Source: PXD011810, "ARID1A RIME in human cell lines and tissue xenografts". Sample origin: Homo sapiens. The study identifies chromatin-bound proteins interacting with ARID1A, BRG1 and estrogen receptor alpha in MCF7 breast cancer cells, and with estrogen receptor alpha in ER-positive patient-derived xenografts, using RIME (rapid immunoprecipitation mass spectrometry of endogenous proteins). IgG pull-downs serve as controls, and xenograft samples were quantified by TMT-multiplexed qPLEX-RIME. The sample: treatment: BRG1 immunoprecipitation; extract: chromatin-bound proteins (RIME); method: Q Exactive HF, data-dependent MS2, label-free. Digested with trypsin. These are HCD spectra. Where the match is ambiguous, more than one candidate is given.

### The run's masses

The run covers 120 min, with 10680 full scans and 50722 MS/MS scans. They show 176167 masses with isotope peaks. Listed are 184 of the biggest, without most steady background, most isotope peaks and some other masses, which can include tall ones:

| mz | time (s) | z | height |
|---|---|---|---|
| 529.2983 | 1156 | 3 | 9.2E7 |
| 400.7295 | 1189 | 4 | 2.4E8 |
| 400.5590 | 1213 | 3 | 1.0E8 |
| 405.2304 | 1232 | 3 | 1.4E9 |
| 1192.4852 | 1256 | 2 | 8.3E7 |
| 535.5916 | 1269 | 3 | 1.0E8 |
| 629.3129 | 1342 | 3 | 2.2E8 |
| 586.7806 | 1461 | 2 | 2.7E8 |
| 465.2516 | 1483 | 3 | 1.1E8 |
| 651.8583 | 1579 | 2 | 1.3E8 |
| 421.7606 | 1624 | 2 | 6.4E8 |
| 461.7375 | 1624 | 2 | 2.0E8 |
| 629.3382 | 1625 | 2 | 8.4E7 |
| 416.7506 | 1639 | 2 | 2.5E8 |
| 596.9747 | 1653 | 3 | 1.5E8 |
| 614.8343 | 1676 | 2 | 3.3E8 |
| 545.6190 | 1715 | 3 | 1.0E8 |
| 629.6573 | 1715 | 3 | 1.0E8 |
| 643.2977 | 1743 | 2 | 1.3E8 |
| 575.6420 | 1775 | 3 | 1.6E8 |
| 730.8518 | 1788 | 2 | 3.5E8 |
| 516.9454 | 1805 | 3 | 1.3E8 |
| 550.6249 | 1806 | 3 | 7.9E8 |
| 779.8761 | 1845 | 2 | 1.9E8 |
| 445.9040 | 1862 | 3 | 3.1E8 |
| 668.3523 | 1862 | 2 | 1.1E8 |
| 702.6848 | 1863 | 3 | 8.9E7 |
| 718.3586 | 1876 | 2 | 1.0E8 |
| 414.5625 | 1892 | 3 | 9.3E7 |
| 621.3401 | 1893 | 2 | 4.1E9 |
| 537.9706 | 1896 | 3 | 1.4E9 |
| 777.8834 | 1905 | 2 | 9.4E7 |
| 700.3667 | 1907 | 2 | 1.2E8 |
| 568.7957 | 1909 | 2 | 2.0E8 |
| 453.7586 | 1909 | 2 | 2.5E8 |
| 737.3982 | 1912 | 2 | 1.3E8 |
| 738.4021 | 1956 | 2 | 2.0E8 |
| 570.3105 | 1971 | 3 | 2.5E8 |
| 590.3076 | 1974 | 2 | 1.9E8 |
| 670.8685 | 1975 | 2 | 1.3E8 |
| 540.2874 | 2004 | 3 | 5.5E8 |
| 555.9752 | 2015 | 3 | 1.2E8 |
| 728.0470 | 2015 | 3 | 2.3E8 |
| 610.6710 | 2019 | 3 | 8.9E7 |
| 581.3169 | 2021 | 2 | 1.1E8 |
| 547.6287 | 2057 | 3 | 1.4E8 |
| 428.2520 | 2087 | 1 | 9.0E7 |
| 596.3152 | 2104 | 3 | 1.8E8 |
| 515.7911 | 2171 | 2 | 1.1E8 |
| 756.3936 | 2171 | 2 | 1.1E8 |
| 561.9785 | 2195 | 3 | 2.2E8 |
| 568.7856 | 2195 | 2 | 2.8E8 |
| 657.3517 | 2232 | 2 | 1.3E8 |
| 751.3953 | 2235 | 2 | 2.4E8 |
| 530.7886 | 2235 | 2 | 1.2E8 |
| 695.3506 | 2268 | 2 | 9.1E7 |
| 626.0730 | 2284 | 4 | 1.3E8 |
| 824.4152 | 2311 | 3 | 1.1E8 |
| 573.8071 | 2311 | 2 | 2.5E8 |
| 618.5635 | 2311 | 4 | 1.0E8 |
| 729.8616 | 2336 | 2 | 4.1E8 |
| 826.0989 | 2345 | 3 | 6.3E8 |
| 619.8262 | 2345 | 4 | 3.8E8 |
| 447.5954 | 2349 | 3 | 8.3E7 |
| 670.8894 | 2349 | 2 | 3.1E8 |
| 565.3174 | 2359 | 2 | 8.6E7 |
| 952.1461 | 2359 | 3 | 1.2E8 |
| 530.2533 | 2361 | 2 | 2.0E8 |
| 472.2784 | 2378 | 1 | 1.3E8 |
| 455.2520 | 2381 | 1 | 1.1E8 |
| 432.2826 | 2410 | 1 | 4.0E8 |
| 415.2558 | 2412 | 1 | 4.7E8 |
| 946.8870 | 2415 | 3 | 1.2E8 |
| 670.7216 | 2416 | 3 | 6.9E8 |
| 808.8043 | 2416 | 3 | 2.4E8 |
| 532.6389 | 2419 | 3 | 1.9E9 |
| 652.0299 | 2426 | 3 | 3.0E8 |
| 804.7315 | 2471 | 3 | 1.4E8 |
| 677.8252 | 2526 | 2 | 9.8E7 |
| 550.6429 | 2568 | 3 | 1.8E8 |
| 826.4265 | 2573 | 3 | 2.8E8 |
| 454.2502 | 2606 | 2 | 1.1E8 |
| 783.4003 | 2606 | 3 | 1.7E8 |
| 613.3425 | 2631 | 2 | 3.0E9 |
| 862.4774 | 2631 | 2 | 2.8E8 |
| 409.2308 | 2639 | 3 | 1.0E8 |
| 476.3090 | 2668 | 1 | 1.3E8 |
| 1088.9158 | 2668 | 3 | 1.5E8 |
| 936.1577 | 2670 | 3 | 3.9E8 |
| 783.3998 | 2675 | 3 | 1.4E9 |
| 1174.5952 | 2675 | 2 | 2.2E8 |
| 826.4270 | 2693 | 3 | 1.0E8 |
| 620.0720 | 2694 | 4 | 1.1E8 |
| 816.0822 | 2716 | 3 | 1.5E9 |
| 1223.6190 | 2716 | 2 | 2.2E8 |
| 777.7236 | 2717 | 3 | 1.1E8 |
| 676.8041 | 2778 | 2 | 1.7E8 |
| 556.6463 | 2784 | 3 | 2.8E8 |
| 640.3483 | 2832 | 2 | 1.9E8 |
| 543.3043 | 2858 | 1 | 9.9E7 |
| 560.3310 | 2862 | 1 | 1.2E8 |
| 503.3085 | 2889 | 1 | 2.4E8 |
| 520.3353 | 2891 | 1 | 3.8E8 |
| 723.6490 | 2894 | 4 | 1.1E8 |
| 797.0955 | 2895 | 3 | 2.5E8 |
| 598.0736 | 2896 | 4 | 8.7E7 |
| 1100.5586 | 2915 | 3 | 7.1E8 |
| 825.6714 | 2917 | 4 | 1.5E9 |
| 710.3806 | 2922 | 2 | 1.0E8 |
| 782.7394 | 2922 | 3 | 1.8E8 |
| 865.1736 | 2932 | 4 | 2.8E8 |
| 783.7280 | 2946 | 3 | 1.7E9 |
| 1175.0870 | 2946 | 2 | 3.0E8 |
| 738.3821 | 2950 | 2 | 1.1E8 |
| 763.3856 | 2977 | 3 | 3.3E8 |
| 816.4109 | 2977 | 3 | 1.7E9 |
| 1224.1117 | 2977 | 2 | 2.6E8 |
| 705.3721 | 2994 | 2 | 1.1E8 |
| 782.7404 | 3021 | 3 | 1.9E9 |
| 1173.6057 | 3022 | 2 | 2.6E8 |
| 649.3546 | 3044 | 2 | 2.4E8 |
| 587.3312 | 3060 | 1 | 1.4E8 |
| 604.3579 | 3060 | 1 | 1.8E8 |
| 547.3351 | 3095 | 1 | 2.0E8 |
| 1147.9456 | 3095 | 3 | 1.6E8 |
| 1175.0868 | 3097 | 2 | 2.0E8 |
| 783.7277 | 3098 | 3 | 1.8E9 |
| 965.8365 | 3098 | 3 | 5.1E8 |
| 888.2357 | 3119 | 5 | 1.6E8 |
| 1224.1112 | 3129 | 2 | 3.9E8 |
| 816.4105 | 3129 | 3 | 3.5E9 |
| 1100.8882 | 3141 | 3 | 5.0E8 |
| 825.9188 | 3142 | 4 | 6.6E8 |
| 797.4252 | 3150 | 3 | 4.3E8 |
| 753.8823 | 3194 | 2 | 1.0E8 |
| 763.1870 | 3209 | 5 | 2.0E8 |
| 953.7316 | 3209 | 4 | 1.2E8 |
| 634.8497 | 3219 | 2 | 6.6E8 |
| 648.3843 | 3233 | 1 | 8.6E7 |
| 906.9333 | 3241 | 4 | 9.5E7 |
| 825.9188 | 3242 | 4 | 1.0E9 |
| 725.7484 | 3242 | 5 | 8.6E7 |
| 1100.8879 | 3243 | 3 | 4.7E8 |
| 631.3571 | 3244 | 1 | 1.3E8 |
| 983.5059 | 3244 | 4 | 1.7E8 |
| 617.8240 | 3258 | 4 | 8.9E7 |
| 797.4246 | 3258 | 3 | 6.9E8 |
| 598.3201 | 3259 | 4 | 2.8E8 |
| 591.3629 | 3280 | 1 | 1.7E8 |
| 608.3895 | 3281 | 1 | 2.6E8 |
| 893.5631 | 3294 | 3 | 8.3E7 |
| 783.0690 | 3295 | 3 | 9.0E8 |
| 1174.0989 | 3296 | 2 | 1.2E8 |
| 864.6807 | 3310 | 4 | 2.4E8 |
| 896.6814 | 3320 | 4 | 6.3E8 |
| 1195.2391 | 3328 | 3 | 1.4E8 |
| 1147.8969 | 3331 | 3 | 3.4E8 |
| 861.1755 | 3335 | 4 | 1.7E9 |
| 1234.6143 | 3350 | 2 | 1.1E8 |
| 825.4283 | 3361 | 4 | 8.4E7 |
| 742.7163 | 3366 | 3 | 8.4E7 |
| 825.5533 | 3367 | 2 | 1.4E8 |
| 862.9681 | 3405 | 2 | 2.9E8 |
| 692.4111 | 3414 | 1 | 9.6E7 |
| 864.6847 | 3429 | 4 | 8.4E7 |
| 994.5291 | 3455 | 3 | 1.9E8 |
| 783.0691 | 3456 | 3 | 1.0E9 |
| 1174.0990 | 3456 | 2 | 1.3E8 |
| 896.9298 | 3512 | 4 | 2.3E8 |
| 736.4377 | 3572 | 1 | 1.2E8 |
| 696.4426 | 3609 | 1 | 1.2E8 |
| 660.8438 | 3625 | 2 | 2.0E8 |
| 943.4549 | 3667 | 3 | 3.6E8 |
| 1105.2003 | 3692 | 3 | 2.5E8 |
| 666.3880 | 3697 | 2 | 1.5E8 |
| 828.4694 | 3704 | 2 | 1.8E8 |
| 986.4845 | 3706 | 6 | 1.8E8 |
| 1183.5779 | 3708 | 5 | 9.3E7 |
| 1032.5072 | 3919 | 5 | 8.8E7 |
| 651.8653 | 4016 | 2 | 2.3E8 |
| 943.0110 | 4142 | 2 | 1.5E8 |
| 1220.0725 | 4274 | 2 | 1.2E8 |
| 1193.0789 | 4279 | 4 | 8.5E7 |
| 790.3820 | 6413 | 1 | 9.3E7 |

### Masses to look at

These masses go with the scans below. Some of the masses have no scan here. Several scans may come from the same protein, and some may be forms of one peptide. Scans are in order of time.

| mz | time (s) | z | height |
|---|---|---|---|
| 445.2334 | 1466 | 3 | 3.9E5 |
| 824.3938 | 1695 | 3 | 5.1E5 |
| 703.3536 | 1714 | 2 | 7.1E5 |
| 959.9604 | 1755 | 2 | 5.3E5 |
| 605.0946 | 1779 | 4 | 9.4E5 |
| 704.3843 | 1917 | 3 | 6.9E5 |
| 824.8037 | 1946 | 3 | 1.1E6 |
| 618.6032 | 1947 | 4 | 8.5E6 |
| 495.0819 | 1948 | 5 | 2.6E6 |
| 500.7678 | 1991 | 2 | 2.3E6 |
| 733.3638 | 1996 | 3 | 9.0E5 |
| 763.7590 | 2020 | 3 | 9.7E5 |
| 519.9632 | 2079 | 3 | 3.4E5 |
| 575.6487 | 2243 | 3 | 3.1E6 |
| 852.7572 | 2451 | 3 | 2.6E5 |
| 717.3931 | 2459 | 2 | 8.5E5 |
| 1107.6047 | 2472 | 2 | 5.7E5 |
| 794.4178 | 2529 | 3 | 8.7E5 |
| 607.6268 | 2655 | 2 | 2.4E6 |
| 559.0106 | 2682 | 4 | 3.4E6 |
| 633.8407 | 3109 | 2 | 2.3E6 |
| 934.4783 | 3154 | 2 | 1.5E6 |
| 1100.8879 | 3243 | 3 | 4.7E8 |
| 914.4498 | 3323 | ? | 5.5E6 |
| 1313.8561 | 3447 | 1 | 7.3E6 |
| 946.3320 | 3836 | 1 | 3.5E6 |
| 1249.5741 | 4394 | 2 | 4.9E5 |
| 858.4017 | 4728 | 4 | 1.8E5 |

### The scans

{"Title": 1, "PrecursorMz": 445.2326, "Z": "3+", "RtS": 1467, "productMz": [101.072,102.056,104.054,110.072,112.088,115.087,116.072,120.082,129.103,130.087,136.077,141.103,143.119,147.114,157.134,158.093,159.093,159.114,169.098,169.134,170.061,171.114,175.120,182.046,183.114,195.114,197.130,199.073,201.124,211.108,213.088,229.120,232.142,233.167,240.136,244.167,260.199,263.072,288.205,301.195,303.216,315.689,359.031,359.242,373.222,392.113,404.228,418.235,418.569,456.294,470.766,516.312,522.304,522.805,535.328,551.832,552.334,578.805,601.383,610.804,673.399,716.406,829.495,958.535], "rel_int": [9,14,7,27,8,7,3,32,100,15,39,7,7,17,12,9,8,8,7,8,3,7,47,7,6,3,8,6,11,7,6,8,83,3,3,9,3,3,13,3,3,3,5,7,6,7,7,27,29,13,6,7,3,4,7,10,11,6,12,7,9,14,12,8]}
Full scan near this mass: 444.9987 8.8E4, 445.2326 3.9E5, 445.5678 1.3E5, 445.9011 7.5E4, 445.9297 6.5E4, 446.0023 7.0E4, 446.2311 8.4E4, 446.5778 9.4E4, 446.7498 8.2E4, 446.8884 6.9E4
Ranked matches: {"LDM[Oxidation]EIDGQKLR": 0.99}
Source protein: SWI/SNF-related matrix-associated actin-dependent regulator of chromatin subfamily B member 1 (SMARCB1, Q12824)
Peak annotations: {"y1": 175.120, "y2": 288.205, "y5": 601.383, "y5^2": 301.195, "y6": 716.406, "y7": 829.495, "y8": 958.535, "y10^2": 610.804, "b2": 229.120, "y1-NH3": 158.093, "y8-H2O^2": 470.766, "y10-CH4SO^2": 578.805, "b2-H2O": 211.108, "a2": 201.124, "int. DM[Oxidation]E": 392.113, "Imm-Q": 101.072, "Imm-E": 102.056, "Imm-M": 104.054, "Imm-R-NH3": 112.088}

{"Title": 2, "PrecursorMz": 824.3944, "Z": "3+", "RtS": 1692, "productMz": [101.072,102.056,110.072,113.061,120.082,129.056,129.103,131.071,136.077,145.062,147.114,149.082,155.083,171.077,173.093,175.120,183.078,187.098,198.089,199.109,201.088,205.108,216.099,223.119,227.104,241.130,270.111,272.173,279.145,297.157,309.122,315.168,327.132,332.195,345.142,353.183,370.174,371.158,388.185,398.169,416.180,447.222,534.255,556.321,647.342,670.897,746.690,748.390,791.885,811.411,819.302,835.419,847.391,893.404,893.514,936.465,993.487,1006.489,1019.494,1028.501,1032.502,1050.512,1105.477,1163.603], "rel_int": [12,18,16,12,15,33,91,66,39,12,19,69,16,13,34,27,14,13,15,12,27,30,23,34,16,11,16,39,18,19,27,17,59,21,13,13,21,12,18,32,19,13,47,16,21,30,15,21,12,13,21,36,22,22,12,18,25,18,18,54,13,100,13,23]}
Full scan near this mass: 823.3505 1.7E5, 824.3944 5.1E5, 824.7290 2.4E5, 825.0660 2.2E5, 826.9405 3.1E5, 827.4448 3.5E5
Ranked matches: {"EASGAPTSSKDNYLGGTSTISDNAK": 0.99}
Source protein: Androgen receptor (AR, P10275)
Peak annotations: {"y1": 147.114, "y3": 332.195, "y4": 447.222, "y5": 534.255, "y6": 647.342, "y7": 748.390, "y8": 835.419, "y9": 936.465, "y10": 993.487, "y11": 1050.512, "y12": 1163.603, "y20^2": 1028.501, "b2": 201.088, "b4": 345.142, "b5": 416.180, "y1-H2O": 129.103, "y3-NH3": 315.168, "y11-H2O": 1032.502, "y20-H2O^2": 1019.494, "b2-H2O": 183.078, "b3-H2O": 270.111, "b4-H2O": 327.132, "b5-H2O": 398.169, "a1": 102.056, "a2": 173.093, "a5": 388.185, "int. SG": 145.062, "int. ASG-H2O": 198.089, "int. PT": 199.109, "int. ASG": 216.099, "Imm-Y": 136.077}

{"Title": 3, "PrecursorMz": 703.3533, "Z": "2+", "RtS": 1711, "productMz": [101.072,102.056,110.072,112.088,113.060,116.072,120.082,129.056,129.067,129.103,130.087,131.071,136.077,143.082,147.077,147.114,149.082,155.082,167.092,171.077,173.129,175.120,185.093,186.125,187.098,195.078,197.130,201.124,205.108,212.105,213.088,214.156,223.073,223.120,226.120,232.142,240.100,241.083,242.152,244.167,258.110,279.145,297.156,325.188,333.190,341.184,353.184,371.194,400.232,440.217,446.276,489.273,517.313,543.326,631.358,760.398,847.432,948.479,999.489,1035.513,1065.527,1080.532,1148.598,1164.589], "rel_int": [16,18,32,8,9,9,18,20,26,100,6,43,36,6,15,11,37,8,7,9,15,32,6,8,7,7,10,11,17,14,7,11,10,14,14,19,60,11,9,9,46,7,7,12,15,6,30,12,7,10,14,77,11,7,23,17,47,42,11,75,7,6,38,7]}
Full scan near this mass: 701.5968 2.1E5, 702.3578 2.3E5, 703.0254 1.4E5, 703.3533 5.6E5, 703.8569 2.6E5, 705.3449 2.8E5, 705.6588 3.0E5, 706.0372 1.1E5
Ranked matches: {"EQLSTSENALTGR": 0.99}
Source protein: Aryl hydrocarbon receptor nuclear translocator (ARNT, P27540)
Peak annotations: {"y1": 175.120, "y2": 232.142, "y3": 333.190, "y4": 446.276, "y5": 517.313, "y6": 631.358, "y7": 760.398, "y8": 847.432, "y9": 948.479, "y10": 1035.513, "y11": 1148.598, "b2": 258.110, "b3": 371.194, "b2-H2O": 240.100, "b2-NH3": 241.083, "b3-H2O": 353.184, "b4-H2O": 440.217, "a1": 102.056, "int. LS-CO": 173.129, "int. LS": 201.124, "int. QL-CO": 214.156, "int. QL": 242.152, "Imm-Q": 101.072, "Imm-R-NH3": 112.088}

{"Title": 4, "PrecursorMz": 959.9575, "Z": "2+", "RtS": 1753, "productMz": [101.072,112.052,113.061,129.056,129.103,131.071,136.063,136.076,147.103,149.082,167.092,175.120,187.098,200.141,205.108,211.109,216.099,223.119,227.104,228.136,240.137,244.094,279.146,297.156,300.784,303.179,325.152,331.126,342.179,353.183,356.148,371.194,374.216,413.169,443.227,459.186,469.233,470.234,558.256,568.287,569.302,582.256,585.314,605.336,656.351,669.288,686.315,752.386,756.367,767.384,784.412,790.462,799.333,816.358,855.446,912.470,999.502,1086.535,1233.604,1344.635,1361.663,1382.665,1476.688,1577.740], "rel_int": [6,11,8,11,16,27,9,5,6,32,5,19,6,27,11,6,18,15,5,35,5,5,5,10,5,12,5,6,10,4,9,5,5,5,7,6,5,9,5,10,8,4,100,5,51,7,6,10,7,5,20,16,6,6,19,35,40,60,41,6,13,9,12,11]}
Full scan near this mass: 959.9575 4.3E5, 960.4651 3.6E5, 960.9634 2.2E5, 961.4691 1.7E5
Ranked matches: {"NLNTDQFSSGAQAPNAQR": 0.99}
Source protein: Grainyhead-like protein 1 homolog (GRHL1, Q9NZI5)
Peak annotations: {"y1": 175.120, "y2": 303.179, "y3": 374.216, "y5": 585.314, "y6": 656.351, "y7": 784.412, "y8": 855.446, "y9": 912.470, "y10": 999.502, "y11": 1086.535, "y12": 1233.604, "y13": 1361.663, "y14": 1476.688, "y15": 1577.740, "b2": 228.136, "b3": 342.179, "b4": 443.227, "b5": 558.256, "b6": 686.315, "y5-NH3": 568.287, "y7-NH3": 767.384, "y13-NH3": 1344.635, "b2-NH3": 211.109, "b3-NH3": 325.152, "b6-NH3": 669.288, "b7-NH3": 816.358, "a2": 200.141, "int. NT": 216.099, "int. DQ": 244.094, "int. QAP": 297.156, "int. NTD": 331.126, "int. NTDQ": 459.186, "Imm-Q": 101.072}

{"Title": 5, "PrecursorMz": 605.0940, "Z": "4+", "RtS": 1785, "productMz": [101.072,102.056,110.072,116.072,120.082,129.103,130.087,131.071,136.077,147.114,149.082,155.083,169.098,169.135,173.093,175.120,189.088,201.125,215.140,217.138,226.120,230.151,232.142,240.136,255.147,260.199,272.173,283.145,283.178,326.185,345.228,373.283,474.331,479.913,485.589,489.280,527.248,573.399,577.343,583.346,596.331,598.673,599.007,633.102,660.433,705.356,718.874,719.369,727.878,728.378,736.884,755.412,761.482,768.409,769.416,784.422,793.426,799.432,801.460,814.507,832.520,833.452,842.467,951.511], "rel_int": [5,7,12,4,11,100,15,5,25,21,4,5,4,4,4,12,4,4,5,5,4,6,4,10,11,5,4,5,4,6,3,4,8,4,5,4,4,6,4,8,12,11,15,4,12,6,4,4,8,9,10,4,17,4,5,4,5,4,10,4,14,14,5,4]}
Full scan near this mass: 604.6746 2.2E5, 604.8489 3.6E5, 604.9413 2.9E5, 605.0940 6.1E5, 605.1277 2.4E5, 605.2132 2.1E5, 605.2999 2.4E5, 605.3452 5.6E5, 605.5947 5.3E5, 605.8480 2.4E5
Ranked matches: {"KTKPNTKDHGYTTLATSVTLLK": 0.90}
Source protein: SWI/SNF-related matrix-associated actin-dependent regulator of chromatin subfamily B member 1 (SMARCB1, Q12824)
Peak annotations: {"y1": 147.114, "y2": 260.199, "y3": 373.283, "y4": 474.331, "y5": 573.399, "y6": 660.433, "y7": 761.482, "y8": 832.520, "b2": 230.151, "b13^2": 736.884, "b14^2": 793.426, "y1-H2O": 129.103, "y1-NH3": 130.087, "y8-H2O": 814.507, "b13-H2O^2": 727.878, "b14-H2O^2": 784.422, "Imm-H": 110.072, "Imm-Y": 136.077, "b13-H2O^2 M+1": 728.378}

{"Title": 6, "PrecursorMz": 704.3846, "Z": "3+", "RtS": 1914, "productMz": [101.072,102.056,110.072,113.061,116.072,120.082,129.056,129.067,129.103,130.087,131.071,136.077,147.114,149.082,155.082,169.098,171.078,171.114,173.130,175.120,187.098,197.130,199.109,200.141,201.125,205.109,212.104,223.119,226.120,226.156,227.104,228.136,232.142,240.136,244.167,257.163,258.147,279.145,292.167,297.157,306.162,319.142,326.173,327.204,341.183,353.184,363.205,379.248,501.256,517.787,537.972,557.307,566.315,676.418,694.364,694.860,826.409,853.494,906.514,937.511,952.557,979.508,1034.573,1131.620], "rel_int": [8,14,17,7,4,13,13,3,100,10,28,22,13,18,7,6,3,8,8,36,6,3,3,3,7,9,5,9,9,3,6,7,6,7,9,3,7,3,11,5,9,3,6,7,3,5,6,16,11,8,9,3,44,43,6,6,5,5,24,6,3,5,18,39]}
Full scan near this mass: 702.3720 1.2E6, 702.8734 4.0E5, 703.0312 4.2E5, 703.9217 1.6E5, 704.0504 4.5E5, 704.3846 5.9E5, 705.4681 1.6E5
Ranked matches: {"YKAVSISTEPPTYLREQK selected as M+1": 0.90}
Source protein: SWI/SNF-related matrix-associated actin-dependent regulator of chromatin subfamily B member 1 (SMARCB1, Q12824)
Peak annotations: {"y1": 147.114, "y7": 937.511, "y8": 1034.573, "y8^2": 517.787, "y9": 1131.620, "y9^2": 566.315, "b2": 292.167, "b3": 363.205, "b9": 979.508, "y1-H2O": 129.103, "y1-NH3": 130.087, "y2-H2O": 257.163, "y2-NH3": 258.147, "y9-H2O^2": 557.307, "Imm-Q": 101.072, "Imm-E": 102.056, "Imm-Y": 136.077}

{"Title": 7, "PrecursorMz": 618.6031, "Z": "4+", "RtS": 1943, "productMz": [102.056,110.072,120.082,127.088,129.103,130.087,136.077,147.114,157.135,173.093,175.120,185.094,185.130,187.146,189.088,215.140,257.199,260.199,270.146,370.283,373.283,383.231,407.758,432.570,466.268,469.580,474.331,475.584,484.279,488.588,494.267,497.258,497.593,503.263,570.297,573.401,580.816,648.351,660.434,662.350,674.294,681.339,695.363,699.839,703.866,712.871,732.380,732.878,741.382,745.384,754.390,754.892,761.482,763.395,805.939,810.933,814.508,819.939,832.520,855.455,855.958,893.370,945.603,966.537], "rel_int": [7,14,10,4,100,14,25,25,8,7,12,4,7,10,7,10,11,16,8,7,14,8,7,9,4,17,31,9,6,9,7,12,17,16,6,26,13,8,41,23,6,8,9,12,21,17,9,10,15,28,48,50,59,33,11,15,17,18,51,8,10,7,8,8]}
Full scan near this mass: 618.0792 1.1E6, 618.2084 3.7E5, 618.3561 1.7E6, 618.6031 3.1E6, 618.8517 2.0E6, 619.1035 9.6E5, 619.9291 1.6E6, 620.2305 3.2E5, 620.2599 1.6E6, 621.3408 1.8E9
Ranked matches: {"KKIVASSHDHGYTTLATSVTLLK selected as M+1": 0.99}
Source protein: a variant or close relative of SWI/SNF-related matrix-associated actin-dependent regulator of chromatin subfamily B member 1 (SMARCB1, Q12824)
Peak annotations: {"y1": 147.114, "y2": 260.199, "y3": 373.283, "y3^2": 187.146, "y4": 474.331, "y5": 573.401, "y6": 660.434, "y7": 761.482, "y8": 832.520, "y9": 945.603, "b2": 257.199, "b2^2": 129.103, "b3": 370.283, "b9": 966.537, "b11^2": 580.816, "b12^2": 662.350, "b13^2": 712.871, "b13^3": 475.584, "b14^2": 763.395, "b15^2": 819.939, "b16^2": 855.455, "y1-NH3": 130.087, "y8-H2O": 814.508, "y8-H2O^2": 407.758, "b13-H2O^2": 703.866, "b14-H2O^2": 754.390, "b15-H2O^2": 810.933, "int. LA-CO": 157.135, "int. AT": 173.093, "int. LA": 185.130, "int. TS": 189.088, "int. TL": 215.140, "Imm-H": 110.072, "Imm-Y": 136.077, "b14-H2O^2 M+1": 754.892, "b16^2 M+1": 855.958}

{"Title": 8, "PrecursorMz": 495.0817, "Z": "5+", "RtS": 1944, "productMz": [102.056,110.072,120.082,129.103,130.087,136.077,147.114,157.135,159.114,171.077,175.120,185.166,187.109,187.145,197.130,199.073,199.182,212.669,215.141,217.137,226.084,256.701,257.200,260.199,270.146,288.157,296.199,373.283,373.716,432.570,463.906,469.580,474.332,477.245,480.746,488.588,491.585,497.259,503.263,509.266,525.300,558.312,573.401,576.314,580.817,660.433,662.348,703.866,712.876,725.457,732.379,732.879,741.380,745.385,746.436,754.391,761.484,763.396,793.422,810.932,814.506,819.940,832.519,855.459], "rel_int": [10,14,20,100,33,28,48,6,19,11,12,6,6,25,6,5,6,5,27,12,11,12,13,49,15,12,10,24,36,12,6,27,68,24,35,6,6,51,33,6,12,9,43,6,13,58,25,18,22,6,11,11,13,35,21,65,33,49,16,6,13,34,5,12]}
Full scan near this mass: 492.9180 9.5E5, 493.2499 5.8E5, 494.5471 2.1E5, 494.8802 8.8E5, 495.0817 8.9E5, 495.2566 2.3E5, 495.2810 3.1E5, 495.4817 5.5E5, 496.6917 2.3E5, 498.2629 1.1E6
Ranked matches: {"KKIVASSHDHGYTTLATSVTLLK selected as M+1": 0.99}
Source protein: a variant or close relative of SWI/SNF-related matrix-associated actin-dependent regulator of chromatin subfamily B member 1 (SMARCB1, Q12824)
Peak annotations: {"y1": 147.114, "y2": 260.199, "y3": 373.283, "y3^2": 187.145, "y4": 474.332, "y5": 573.401, "y6": 660.433, "y7": 761.484, "y8": 832.519, "b2": 257.200, "b2^2": 129.103, "b11^2": 580.817, "b12^2": 662.348, "b13^2": 712.876, "b14^2": 763.396, "b14^3": 509.266, "b15^2": 819.940, "b16^2": 855.459, "y1-NH3": 130.087, "y8-H2O": 814.506, "b13-H2O^2": 703.866, "b14-H2O^2": 754.391, "b15-H2O^2": 810.932, "int. SV-CO": 159.114, "int. SV": 187.109, "int. TL-H2O": 197.130, "int. TL": 215.141, "int. TSV-H2O": 270.146, "int. TSV": 288.157, "Imm-H": 110.072, "Imm-Y": 136.077}

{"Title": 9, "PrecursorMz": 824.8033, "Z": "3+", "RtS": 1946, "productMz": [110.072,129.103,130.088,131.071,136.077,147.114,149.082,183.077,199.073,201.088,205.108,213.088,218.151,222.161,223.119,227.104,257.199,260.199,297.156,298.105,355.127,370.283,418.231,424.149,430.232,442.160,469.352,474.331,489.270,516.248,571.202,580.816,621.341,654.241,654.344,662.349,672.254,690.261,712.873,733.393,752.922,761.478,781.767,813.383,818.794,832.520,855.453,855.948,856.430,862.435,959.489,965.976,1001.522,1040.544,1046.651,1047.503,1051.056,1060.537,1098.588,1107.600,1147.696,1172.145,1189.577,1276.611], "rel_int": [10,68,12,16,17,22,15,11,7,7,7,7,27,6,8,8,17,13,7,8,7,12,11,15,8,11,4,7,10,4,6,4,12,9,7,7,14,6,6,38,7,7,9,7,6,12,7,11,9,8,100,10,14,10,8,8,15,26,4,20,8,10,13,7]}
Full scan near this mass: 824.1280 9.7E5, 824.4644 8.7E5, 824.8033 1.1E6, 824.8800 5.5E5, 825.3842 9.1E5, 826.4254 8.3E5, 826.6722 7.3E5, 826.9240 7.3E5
Ranked matches: {"KKIVASSHDHGYTTLATSVTLLK selected as M+2": 0.99}
Source protein: a variant or close relative of SWI/SNF-related matrix-associated actin-dependent regulator of chromatin subfamily B member 1 (SMARCB1, Q12824)
Peak annotations: {"y1": 147.114, "y2": 260.199, "y4": 474.331, "y7": 761.478, "y8": 832.520, "y10": 1046.651, "y11": 1147.696, "y14^2": 752.922, "y19^2": 1001.522, "y20^2": 1051.056, "y21^2": 1107.600, "b2": 257.199, "b2^2": 129.103, "b3": 370.283, "b4": 469.352, "b11^2": 580.816, "b12^2": 662.349, "b13^2": 712.873, "b16^2": 855.453, "y1-NH3": 130.088, "y21-H2O^2": 1098.588, "b20-H2O^2": 1040.544, "Imm-H": 110.072, "Imm-Y": 136.077, "b16^2 M+1": 855.948}

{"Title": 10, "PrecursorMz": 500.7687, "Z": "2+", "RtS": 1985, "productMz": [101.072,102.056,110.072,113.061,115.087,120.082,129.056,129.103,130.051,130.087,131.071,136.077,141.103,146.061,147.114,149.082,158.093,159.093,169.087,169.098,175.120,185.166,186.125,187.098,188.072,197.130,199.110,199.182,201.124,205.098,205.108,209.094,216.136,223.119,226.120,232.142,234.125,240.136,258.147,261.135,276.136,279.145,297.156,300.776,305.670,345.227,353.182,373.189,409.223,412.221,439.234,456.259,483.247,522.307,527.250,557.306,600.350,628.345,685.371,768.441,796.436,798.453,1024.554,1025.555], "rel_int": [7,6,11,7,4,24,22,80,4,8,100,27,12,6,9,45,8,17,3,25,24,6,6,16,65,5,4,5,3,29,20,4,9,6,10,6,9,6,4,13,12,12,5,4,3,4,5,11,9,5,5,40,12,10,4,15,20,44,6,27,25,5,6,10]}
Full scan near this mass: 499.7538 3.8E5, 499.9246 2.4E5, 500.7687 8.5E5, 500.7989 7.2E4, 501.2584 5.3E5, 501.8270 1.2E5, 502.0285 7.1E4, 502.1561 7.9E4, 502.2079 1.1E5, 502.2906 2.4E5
Ranked matches: {"RLAN[Deamidated]TAPAW": 0.95}
Source protein: SWI/SNF-related matrix-associated actin-dependent regulator of chromatin subfamily B member 1 (SMARCB1, Q12824)
Peak annotations: {"y1": 205.098, "y2": 276.136, "y3": 373.189, "b4": 456.259, "b5": 557.306, "b6": 628.345, "b8": 796.436, "b4-NH3": 439.234, "b6-H2O^2": 305.670, "a6": 600.350, "a8": 768.441, "int. APA": 240.136, "Imm-W": 159.093}

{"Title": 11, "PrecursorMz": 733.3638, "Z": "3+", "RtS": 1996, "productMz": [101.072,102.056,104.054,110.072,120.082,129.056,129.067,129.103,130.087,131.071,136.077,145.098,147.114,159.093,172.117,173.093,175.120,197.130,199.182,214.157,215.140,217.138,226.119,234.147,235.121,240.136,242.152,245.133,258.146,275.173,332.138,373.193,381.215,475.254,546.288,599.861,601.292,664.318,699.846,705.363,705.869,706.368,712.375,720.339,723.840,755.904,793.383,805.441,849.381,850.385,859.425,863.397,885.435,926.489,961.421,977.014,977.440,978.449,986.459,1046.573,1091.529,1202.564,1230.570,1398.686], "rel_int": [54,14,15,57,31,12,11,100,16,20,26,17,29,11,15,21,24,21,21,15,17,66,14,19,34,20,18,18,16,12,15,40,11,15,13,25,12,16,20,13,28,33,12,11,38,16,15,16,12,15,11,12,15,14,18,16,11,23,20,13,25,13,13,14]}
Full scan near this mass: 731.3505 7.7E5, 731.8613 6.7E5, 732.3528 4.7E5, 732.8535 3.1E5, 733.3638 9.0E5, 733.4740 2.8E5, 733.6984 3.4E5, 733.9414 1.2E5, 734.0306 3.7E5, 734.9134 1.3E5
Ranked matches: {"TAEGVGVWPQWQGQQPHHR": 0.90}
Source protein: Aryl hydrocarbon receptor nuclear translocator (ARNT, P27540)
Peak annotations: {"y1": 175.120, "y4": 546.288, "y7": 859.425, "y11": 1398.686, "y11^2": 699.846, "b2": 173.093, "a2": 145.098, "Imm-Q": 101.072, "Imm-E": 102.056, "Imm-H": 110.072, "Imm-W": 159.093}
Another precursor seems to contribute: MIQIQENMAEQK [z=2] - y1 147.114, b2 245.133, y2 275.173, b3 373.193, y4 475.254, y6 720.339, y7 849.381, y8 977.440

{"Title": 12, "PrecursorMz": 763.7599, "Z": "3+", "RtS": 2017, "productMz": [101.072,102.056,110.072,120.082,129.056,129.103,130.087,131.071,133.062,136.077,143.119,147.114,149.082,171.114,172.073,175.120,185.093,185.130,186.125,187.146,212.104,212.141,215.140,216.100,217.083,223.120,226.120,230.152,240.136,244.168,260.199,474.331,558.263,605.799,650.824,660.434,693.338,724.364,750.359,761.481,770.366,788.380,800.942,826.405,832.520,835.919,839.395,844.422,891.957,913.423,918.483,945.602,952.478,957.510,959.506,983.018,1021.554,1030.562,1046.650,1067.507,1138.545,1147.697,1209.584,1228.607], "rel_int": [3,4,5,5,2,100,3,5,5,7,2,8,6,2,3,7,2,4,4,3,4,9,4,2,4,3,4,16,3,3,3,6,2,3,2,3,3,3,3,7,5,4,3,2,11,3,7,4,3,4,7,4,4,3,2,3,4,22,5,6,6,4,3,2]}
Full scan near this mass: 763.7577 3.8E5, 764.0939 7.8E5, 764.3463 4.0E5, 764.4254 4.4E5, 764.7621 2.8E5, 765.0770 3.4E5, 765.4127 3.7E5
Against scan 5, this peptide measures about 128.09 Da lighter. The peaks in common include scan 5's y1, y2, y4, y6, y7 and y8.
Ranked matches: {"TKPNTKDHGYTTLATSVTLLK": 0.99}
Source protein: SWI/SNF-related matrix-associated actin-dependent regulator of chromatin subfamily B member 1 (SMARCB1, Q12824)
Peak annotations: {"y1": 147.114, "y2": 260.199, "y3^2": 187.146, "y4": 474.331, "y6": 660.434, "y7": 761.481, "y8": 832.520, "y9": 945.602, "y10": 1046.650, "y11": 1147.697, "y19^2": 1030.562, "b2": 230.152, "y1-H2O": 129.103, "y1-NH3": 130.087, "y19-H2O^2": 1021.554, "b2-H2O": 212.141, "int. PNTKDH": 693.338, "Imm-H": 110.072, "Imm-Y": 136.077}

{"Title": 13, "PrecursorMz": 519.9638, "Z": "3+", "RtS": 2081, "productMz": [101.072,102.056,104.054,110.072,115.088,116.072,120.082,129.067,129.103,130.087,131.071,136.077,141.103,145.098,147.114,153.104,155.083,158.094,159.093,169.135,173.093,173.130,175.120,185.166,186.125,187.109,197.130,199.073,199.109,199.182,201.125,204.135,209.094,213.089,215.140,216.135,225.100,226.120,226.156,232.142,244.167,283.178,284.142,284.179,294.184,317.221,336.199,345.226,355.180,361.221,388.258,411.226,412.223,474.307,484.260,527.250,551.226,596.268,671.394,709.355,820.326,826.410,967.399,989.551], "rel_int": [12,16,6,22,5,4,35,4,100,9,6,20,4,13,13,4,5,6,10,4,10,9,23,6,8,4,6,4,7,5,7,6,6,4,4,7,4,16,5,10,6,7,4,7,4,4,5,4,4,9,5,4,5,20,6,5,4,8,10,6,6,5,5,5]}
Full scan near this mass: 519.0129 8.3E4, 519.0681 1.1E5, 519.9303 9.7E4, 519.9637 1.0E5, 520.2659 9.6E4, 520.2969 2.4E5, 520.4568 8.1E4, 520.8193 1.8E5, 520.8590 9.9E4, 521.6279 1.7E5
Ranked matches: {"KLVTTEQSPWALGK": 0.90}
Source protein: Histone-lysine N-methyltransferase, H3 lysine-36 specific (NSD1, Q96L73)
Peak annotations: {"y1": 147.114, "y2": 204.135, "y3": 317.221, "y4": 388.258, "y6": 671.394, "y6^2": 336.199, "y1-H2O": 129.103, "y1-NH3": 130.087, "y2-H2O": 186.125, "y2-NH3": 187.109, "b9-NH3^2": 484.260, "Imm-Q": 101.072, "Imm-E": 102.056, "Imm-W": 159.093}

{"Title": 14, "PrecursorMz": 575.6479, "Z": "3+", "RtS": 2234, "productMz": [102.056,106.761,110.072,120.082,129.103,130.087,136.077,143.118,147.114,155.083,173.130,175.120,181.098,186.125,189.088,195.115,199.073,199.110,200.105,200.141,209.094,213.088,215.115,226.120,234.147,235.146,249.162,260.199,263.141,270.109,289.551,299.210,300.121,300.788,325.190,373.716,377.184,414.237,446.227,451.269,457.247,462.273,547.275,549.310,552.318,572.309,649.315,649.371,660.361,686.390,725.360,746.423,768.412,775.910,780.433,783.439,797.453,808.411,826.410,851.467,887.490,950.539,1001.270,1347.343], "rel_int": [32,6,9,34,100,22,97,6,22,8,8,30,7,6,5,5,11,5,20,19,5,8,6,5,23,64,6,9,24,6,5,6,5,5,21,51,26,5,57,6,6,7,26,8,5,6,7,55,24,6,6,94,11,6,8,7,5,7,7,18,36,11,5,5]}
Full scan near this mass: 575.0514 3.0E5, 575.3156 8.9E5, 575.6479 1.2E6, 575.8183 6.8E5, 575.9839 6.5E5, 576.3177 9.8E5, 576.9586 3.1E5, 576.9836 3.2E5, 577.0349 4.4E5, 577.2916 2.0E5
Ranked matches: {"YKAVSISTEPPTYLR": 0.99}
Source protein: SWI/SNF-related matrix-associated actin-dependent regulator of chromatin subfamily B member 1 (SMARCB1, Q12824)
Peak annotations: {"y1": 175.120, "y3": 451.269, "y4": 552.318, "y5": 649.371, "y5^2": 325.190, "y6": 746.423, "y6^2": 373.716, "b4": 462.273, "b5": 549.310, "b14^2": 775.910, "int. KAV": 299.210, "int. PPTYL": 572.309, "Imm-E": 102.056, "Imm-Y": 136.077}

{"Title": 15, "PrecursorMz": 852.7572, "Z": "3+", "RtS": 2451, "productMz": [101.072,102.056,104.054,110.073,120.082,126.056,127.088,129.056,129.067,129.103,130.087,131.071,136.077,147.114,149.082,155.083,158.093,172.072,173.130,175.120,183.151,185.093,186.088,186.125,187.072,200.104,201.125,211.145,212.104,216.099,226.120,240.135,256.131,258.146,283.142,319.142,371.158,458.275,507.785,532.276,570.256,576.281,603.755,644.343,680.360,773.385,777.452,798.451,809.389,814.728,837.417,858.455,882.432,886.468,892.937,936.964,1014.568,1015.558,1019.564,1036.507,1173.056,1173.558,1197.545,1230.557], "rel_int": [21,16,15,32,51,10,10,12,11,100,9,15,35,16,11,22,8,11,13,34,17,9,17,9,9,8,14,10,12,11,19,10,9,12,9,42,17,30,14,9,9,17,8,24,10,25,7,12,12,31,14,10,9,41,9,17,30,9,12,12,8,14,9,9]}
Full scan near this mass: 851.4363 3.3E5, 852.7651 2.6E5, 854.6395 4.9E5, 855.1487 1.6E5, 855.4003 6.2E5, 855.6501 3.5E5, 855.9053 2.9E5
Ranked matches: {"IPGTDAQAQAEDMNVKLEGEPSVR selected as M+1": 0.90}
Source protein: Mitotic deacetylase-associated SANT domain protein (MIDEAS, Q6PJG2)
Peak annotations: {"y1": 175.120, "y4": 458.275, "y6": 644.343, "y7": 773.385, "y8": 886.468, "y9": 1014.568, "y9^2": 507.785, "y15^2": 837.417, "y17^2": 936.964, "y19^2": 1036.507, "y22^2": 1173.056, "y23^3": 814.728, "b2": 211.145, "b9": 882.432, "b12": 1197.545, "y1-NH3": 158.093, "y16-NH3^2": 892.937, "a2": 183.151, "int. PGT": 256.131, "int. PGTD": 371.158, "int. PGTDAQ": 570.256, "Imm-Q": 101.072, "Imm-E": 102.056, "Imm-M": 104.054, "y22^2 M+1": 1173.558}

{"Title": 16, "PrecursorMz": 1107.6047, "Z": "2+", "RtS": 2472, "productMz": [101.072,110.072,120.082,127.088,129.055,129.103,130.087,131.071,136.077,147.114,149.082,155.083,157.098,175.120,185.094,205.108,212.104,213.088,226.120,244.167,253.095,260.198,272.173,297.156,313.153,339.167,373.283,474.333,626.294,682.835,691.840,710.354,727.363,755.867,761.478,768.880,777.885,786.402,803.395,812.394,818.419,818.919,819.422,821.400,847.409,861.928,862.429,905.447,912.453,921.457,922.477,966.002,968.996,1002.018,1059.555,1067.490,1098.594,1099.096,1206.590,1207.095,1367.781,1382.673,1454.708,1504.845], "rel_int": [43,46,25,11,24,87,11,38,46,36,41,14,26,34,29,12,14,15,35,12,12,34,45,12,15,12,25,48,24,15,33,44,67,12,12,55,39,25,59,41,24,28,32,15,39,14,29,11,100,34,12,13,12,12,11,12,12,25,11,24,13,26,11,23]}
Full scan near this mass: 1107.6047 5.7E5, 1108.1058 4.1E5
Ranked matches: {"IVASSHDHGYTTLATSVTLLK": 0.99}
Source protein: a variant or close relative of SWI/SNF-related matrix-associated actin-dependent regulator of chromatin subfamily B member 1 (SMARCB1, Q12824)
Peak annotations: {"y1": 147.114, "y2": 260.198, "y3": 373.283, "y4": 474.333, "y7": 761.478, "y13": 1367.781, "y14": 1504.845, "y17^2": 922.477, "y18^2": 966.002, "b7": 710.354, "b8": 847.409, "b10": 1067.490, "b13": 1382.673, "b13^2": 691.840, "b14^2": 727.363, "b15^2": 777.885, "b16^2": 821.400, "b18^2": 921.457, "y1-H2O": 129.103, "y1-NH3": 130.087, "b12-H2O^2": 626.294, "b13-H2O^2": 682.835, "b15-H2O^2": 768.880, "b16-H2O^2": 812.394, "b17-H2O^2": 861.928, "b18-H2O^2": 912.453, "b19-H2O^2": 968.996, "precursor-H2O^2": 1098.594, "precursor-NH3^2": 1099.096, "int. HD": 253.095, "Imm-H": 110.072, "Imm-Y": 136.077, "b17-H2O^2 M+1": 862.429}

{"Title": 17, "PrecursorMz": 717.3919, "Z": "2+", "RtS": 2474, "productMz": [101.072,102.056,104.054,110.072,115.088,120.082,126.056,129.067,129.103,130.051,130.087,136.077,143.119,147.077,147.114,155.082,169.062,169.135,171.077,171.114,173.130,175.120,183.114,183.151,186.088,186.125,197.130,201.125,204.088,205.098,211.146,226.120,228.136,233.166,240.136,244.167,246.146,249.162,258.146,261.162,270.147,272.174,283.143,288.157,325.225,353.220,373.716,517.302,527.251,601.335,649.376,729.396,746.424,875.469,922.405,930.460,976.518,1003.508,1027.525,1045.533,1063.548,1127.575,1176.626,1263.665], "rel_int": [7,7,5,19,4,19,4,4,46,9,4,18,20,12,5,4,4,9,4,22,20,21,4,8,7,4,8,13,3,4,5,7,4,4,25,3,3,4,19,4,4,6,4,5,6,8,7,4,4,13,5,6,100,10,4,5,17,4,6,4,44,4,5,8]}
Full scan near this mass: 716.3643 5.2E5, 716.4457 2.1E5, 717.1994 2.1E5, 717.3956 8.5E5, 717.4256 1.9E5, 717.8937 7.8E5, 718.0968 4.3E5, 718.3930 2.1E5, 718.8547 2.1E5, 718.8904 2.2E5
Relative to scan 14, this peptide measures about 291.15 Da lighter. Recurring here: scan 14's y1, y5, y6 and y6^2.
Ranked matches: {"AVSISTEPPTYLR": 0.99}
Source protein: SWI/SNF-related matrix-associated actin-dependent regulator of chromatin subfamily B member 1 (SMARCB1, Q12824)
Peak annotations: {"y1": 175.120, "y5": 649.376, "y6": 746.424, "y6^2": 373.716, "y7": 875.469, "y8": 976.518, "y9": 1063.548, "y10": 1176.626, "y11": 1263.665, "b2": 171.114, "b3": 258.146, "y6-NH3": 729.396, "y9-H2O": 1045.533, "b3-H2O": 240.136, "b4-H2O": 353.220, "a2": 143.119, "int. SI-CO": 173.130, "int. SI-H2O": 183.114, "int. SI": 201.125, "int. SIS-H2O": 270.147, "int. SIS": 288.157, "Imm-E": 102.056, "Imm-Y": 136.077}

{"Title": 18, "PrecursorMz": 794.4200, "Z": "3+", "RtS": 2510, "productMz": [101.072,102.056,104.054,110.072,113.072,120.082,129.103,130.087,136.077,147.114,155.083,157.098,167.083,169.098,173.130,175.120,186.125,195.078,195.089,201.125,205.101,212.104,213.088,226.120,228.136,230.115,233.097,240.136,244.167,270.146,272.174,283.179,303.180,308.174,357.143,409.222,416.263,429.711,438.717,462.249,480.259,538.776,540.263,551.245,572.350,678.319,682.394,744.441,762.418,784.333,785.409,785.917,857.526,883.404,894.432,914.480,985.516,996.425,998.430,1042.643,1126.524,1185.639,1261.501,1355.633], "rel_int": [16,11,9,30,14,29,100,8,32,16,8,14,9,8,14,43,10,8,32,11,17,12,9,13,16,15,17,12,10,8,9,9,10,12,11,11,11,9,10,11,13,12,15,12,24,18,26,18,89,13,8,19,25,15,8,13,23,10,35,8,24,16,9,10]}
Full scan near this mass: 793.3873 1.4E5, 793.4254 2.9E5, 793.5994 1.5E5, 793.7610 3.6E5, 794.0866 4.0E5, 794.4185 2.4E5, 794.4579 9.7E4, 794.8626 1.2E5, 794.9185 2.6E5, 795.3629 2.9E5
Ranked matches: {"GHLTAPDTTVTVSIATMPTHSIK selected as M+3": 0.90}
Source protein: Grainyhead-like protein 1 homolog (GRHL1, Q9NZI5)
Peak annotations: {"y1": 147.114, "y6": 682.394, "y8": 914.480, "y9": 985.516, "y11": 1185.639, "b2": 195.089, "b3": 308.174, "b4": 409.222, "b5": 480.259, "b9": 894.432, "y1-H2O": 129.103, "y1-NH3": 130.087, "b5-H2O": 462.249, "b9-H2O^2": 438.717, "b11-H2O^2": 538.776, "int. TAP": 270.146, "Imm-M": 104.054, "Imm-H": 110.072}

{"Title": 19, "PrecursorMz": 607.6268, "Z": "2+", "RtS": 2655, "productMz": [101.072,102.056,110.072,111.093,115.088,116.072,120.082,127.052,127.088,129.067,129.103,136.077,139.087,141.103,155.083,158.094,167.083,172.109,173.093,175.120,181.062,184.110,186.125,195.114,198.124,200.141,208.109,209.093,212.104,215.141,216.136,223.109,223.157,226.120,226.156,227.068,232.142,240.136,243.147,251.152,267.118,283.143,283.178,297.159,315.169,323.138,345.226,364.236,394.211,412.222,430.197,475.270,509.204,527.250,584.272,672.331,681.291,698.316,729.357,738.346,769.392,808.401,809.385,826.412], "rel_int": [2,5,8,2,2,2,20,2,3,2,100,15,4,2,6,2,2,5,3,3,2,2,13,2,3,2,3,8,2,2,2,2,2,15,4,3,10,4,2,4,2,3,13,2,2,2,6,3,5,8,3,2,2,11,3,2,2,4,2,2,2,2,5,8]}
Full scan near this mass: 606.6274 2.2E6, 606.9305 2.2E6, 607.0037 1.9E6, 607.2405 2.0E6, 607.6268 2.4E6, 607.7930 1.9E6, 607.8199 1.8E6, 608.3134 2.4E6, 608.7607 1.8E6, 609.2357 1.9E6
Ranked matches: none found

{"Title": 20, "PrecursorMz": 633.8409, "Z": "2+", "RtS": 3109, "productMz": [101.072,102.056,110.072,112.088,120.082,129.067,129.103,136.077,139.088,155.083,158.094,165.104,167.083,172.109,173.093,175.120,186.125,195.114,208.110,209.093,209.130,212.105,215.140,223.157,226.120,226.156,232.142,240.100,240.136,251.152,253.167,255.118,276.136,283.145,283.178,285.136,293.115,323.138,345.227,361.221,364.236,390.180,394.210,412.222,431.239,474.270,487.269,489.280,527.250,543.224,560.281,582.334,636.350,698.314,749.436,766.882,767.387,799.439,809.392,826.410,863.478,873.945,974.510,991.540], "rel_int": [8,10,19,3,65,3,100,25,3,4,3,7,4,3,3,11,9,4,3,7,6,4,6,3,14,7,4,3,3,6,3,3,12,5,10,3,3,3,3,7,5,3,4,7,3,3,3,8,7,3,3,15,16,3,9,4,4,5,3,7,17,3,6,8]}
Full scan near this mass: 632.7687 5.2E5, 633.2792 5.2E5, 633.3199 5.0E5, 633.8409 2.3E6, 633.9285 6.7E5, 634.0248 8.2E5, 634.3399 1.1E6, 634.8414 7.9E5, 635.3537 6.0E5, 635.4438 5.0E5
Ranked matches: {"GAFQNLFQSVR": 0.90}
Source protein: Androgen receptor (AR, P10275)
Peak annotations: {"y1": 175.120, "y3": 361.221, "y4": 489.280, "y5": 636.350, "y6": 749.436, "y7": 863.478, "y8": 991.540, "b2": 129.067, "b3": 276.136, "y1-NH3": 158.094, "y8-NH3": 974.510, "y8-H2O^2": 487.269, "a2": 101.072, "int. FQN": 390.180, "Imm-R-NH3": 112.088, "Imm-F": 120.082}

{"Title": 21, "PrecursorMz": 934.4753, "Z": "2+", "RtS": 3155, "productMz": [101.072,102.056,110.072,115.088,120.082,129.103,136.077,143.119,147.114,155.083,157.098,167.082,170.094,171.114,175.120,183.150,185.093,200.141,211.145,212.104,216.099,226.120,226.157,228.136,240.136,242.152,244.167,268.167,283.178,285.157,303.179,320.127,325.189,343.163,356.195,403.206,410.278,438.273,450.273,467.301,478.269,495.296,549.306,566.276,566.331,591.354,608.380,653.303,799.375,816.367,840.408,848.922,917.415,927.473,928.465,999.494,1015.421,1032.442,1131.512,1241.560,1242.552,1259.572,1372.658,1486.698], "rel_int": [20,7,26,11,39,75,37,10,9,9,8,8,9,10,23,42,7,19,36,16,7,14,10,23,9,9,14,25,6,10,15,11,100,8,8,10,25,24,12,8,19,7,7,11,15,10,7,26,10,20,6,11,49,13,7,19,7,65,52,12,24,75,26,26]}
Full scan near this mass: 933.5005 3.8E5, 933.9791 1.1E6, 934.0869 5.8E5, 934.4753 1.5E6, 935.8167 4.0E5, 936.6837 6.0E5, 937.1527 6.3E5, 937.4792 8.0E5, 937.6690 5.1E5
Ranked matches: {"GLPLNIQVDTYSYNNR selected as M+1": 0.99}
Source protein: Grainyhead-like protein 1 homolog (GRHL1, Q9NZI5)
Peak annotations: {"y1": 175.120, "y3": 403.206, "y4": 566.276, "y5": 653.303, "y6": 816.367, "y7": 917.415, "y8": 1032.442, "y9": 1131.512, "y10": 1259.572, "y11": 1372.658, "y12": 1486.698, "y14^2": 848.922, "b2": 171.114, "b3": 268.167, "b5": 495.296, "b6": 608.380, "y8-NH3": 1015.421, "y10-H2O": 1241.560, "y10-NH3": 1242.552, "y14-NH3^2": 840.408, "b5-NH3": 478.269, "b6-NH3": 591.354, "a2": 143.119, "a5": 467.301, "int. LP-CO": 183.150, "int. LN-CO": 200.141, "int. LP": 211.145, "int. LN": 228.136, "int. IQ": 242.152, "int. PLN": 325.189, "int. QVD": 343.163, "int. NIQ": 356.195, "int. LPLN": 438.273, "int. PLNIQ": 566.331, "Imm-Q": 101.072, "Imm-Y": 136.077}

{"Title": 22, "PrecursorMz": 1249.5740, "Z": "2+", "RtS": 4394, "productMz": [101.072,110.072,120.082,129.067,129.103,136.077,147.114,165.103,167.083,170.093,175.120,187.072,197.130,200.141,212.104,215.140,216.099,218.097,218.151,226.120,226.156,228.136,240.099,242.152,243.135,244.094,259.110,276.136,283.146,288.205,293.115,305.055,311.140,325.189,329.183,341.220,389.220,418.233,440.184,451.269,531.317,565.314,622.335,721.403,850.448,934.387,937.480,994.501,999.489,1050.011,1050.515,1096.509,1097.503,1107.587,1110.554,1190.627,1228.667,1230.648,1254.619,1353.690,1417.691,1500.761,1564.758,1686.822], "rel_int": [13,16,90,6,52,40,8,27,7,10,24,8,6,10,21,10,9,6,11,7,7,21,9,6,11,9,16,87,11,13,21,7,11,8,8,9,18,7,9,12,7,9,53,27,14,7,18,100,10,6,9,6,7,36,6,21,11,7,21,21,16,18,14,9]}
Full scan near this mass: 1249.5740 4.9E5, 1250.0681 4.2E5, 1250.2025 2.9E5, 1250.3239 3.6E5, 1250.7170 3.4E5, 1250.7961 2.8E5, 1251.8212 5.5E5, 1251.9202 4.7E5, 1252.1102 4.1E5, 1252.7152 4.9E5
Ranked matches: {"FQLEDDGEFYM[Oxidation]IGSEVGNYLR": 0.99}
Source protein: SWI/SNF-related matrix-associated actin-dependent regulator of chromatin subfamily B member 1 (SMARCB1, Q12824)
Peak annotations: {"y1": 175.120, "y2": 288.205, "y3": 451.269, "y4": 565.314, "y5": 622.335, "y6": 721.403, "y7": 850.448, "y8": 937.480, "y9": 994.501, "y10": 1107.587, "y11": 1254.619, "y12": 1417.691, "y13": 1564.758, "b2": 276.136, "b3": 389.220, "b8": 934.387, "y11-CH4SO": 1190.627, "y12-CH4SO": 1353.690, "y13-CH4SO": 1500.761, "y15-CH4SO": 1686.822, "b2-NH3": 259.110, "int. GE": 187.072, "int. LE-CO": 215.140, "int. QL": 242.152, "int. LE": 243.135, "int. FY-CO": 283.146, "int. FY": 311.140, "int. EFY": 440.184, "Imm-Q": 101.072, "Imm-F": 120.082, "Imm-Y": 136.077}

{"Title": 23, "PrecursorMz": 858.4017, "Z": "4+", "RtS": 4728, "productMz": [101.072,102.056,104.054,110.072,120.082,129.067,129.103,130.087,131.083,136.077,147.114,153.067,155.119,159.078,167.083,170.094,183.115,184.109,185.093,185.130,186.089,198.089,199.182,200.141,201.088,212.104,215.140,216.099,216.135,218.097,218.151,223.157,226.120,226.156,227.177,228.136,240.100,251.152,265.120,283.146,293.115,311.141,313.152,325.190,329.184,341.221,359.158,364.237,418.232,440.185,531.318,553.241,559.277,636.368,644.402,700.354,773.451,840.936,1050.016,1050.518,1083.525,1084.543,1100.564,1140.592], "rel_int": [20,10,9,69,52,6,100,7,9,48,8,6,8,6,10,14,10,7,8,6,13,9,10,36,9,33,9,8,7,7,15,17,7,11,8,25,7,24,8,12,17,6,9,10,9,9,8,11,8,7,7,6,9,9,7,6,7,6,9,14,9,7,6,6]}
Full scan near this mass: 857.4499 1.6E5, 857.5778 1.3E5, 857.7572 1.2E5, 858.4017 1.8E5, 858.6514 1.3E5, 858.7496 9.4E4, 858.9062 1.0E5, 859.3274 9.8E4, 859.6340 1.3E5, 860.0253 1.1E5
Ranked matches: none found

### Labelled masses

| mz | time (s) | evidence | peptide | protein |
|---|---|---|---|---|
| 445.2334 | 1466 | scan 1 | LDM[Oxidation]EIDGQKLR | SMARCB1 |
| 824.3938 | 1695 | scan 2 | EASGAPTSSKDNYLGGTSTISDNAK | AR |
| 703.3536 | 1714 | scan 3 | EQLSTSENALTGR | ARNT |
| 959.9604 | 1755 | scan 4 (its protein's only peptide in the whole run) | NLNTDQFSSGAQAPNAQR | GRHL1 (rests on one peptide) |
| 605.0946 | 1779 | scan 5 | KTKPNTKDHGYTTLATSVTLLK | SMARCB1 |
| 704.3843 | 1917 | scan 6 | YKAVSISTEPPTYLREQK selected as M+1 | SMARCB1 |
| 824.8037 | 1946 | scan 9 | KKIVASSHDHGYTTLATSVTLLK selected as M+2 | a variant or close relative of SMARCB1 |
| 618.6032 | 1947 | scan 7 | KKIVASSHDHGYTTLATSVTLLK selected as M+1 | a variant or close relative of SMARCB1 |
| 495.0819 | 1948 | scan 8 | KKIVASSHDHGYTTLATSVTLLK selected as M+1 | a variant or close relative of SMARCB1 |
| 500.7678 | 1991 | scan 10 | RLAN[Deamidated]TAPAW | SMARCB1 |
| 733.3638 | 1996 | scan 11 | TAEGVGVWPQWQGQQPHHR | ARNT |
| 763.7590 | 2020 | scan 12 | TKPNTKDHGYTTLATSVTLLK | SMARCB1 |
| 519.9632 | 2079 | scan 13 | KLVTTEQSPWALGK | NSD1 |
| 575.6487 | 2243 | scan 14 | YKAVSISTEPPTYLR | SMARCB1 |
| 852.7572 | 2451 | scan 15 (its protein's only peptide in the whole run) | IPGTDAQAQAEDMNVKLEGEPSVR selected as M+1 | MIDEAS (rests on one peptide) |
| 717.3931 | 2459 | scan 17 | AVSISTEPPTYLR | SMARCB1 |
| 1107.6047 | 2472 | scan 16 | IVASSHDHGYTTLATSVTLLK | a variant or close relative of SMARCB1 |
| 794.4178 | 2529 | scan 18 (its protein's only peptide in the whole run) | GHLTAPDTTVTVSIATMPTHSIK selected as M+3 | GRHL1 (rests on one peptide) |
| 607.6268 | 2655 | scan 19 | unlabelled | - |
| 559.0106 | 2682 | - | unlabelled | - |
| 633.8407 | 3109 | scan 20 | GAFQNLFQSVR | AR |
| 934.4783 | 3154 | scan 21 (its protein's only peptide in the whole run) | GLPLNIQVDTYSYNNR selected as M+1 | GRHL1 (rests on one peptide) |
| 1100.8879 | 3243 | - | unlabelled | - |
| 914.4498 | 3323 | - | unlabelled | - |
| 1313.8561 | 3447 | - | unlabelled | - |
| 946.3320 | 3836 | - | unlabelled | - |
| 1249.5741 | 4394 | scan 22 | FQLEDDGEFYM[Oxidation]IGSEVGNYLR | SMARCB1 |
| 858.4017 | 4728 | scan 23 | unlabelled | - |

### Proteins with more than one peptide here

- Scans 1, 5, 6, 7, 8, 9, 10, 12, 14, 16, 17 and 22: 10 peptides of SWI/SNF-related matrix-associated actin-dependent regulator of chromatin subfamily B member 1 (SMARCB1, Q12824) or of its close relatives.
- Scans 2 and 20: 2 peptides of Androgen receptor (AR, P10275). These scans cover residues 21-31 and 213-237 of its 920 residues.
- Scans 3 and 11: 2 peptides of Aryl hydrocarbon receptor nuclear translocator (ARNT, P27540). These scans cover residues 223-235 and 719-737 of its 789 residues.
- Scans 4, 18 and 21: 3 peptides of Grainyhead-like protein 1 homolog (GRHL1, Q9NZI5). These scans cover residues 136-158, 189-206 and 390-405 of its 618 residues.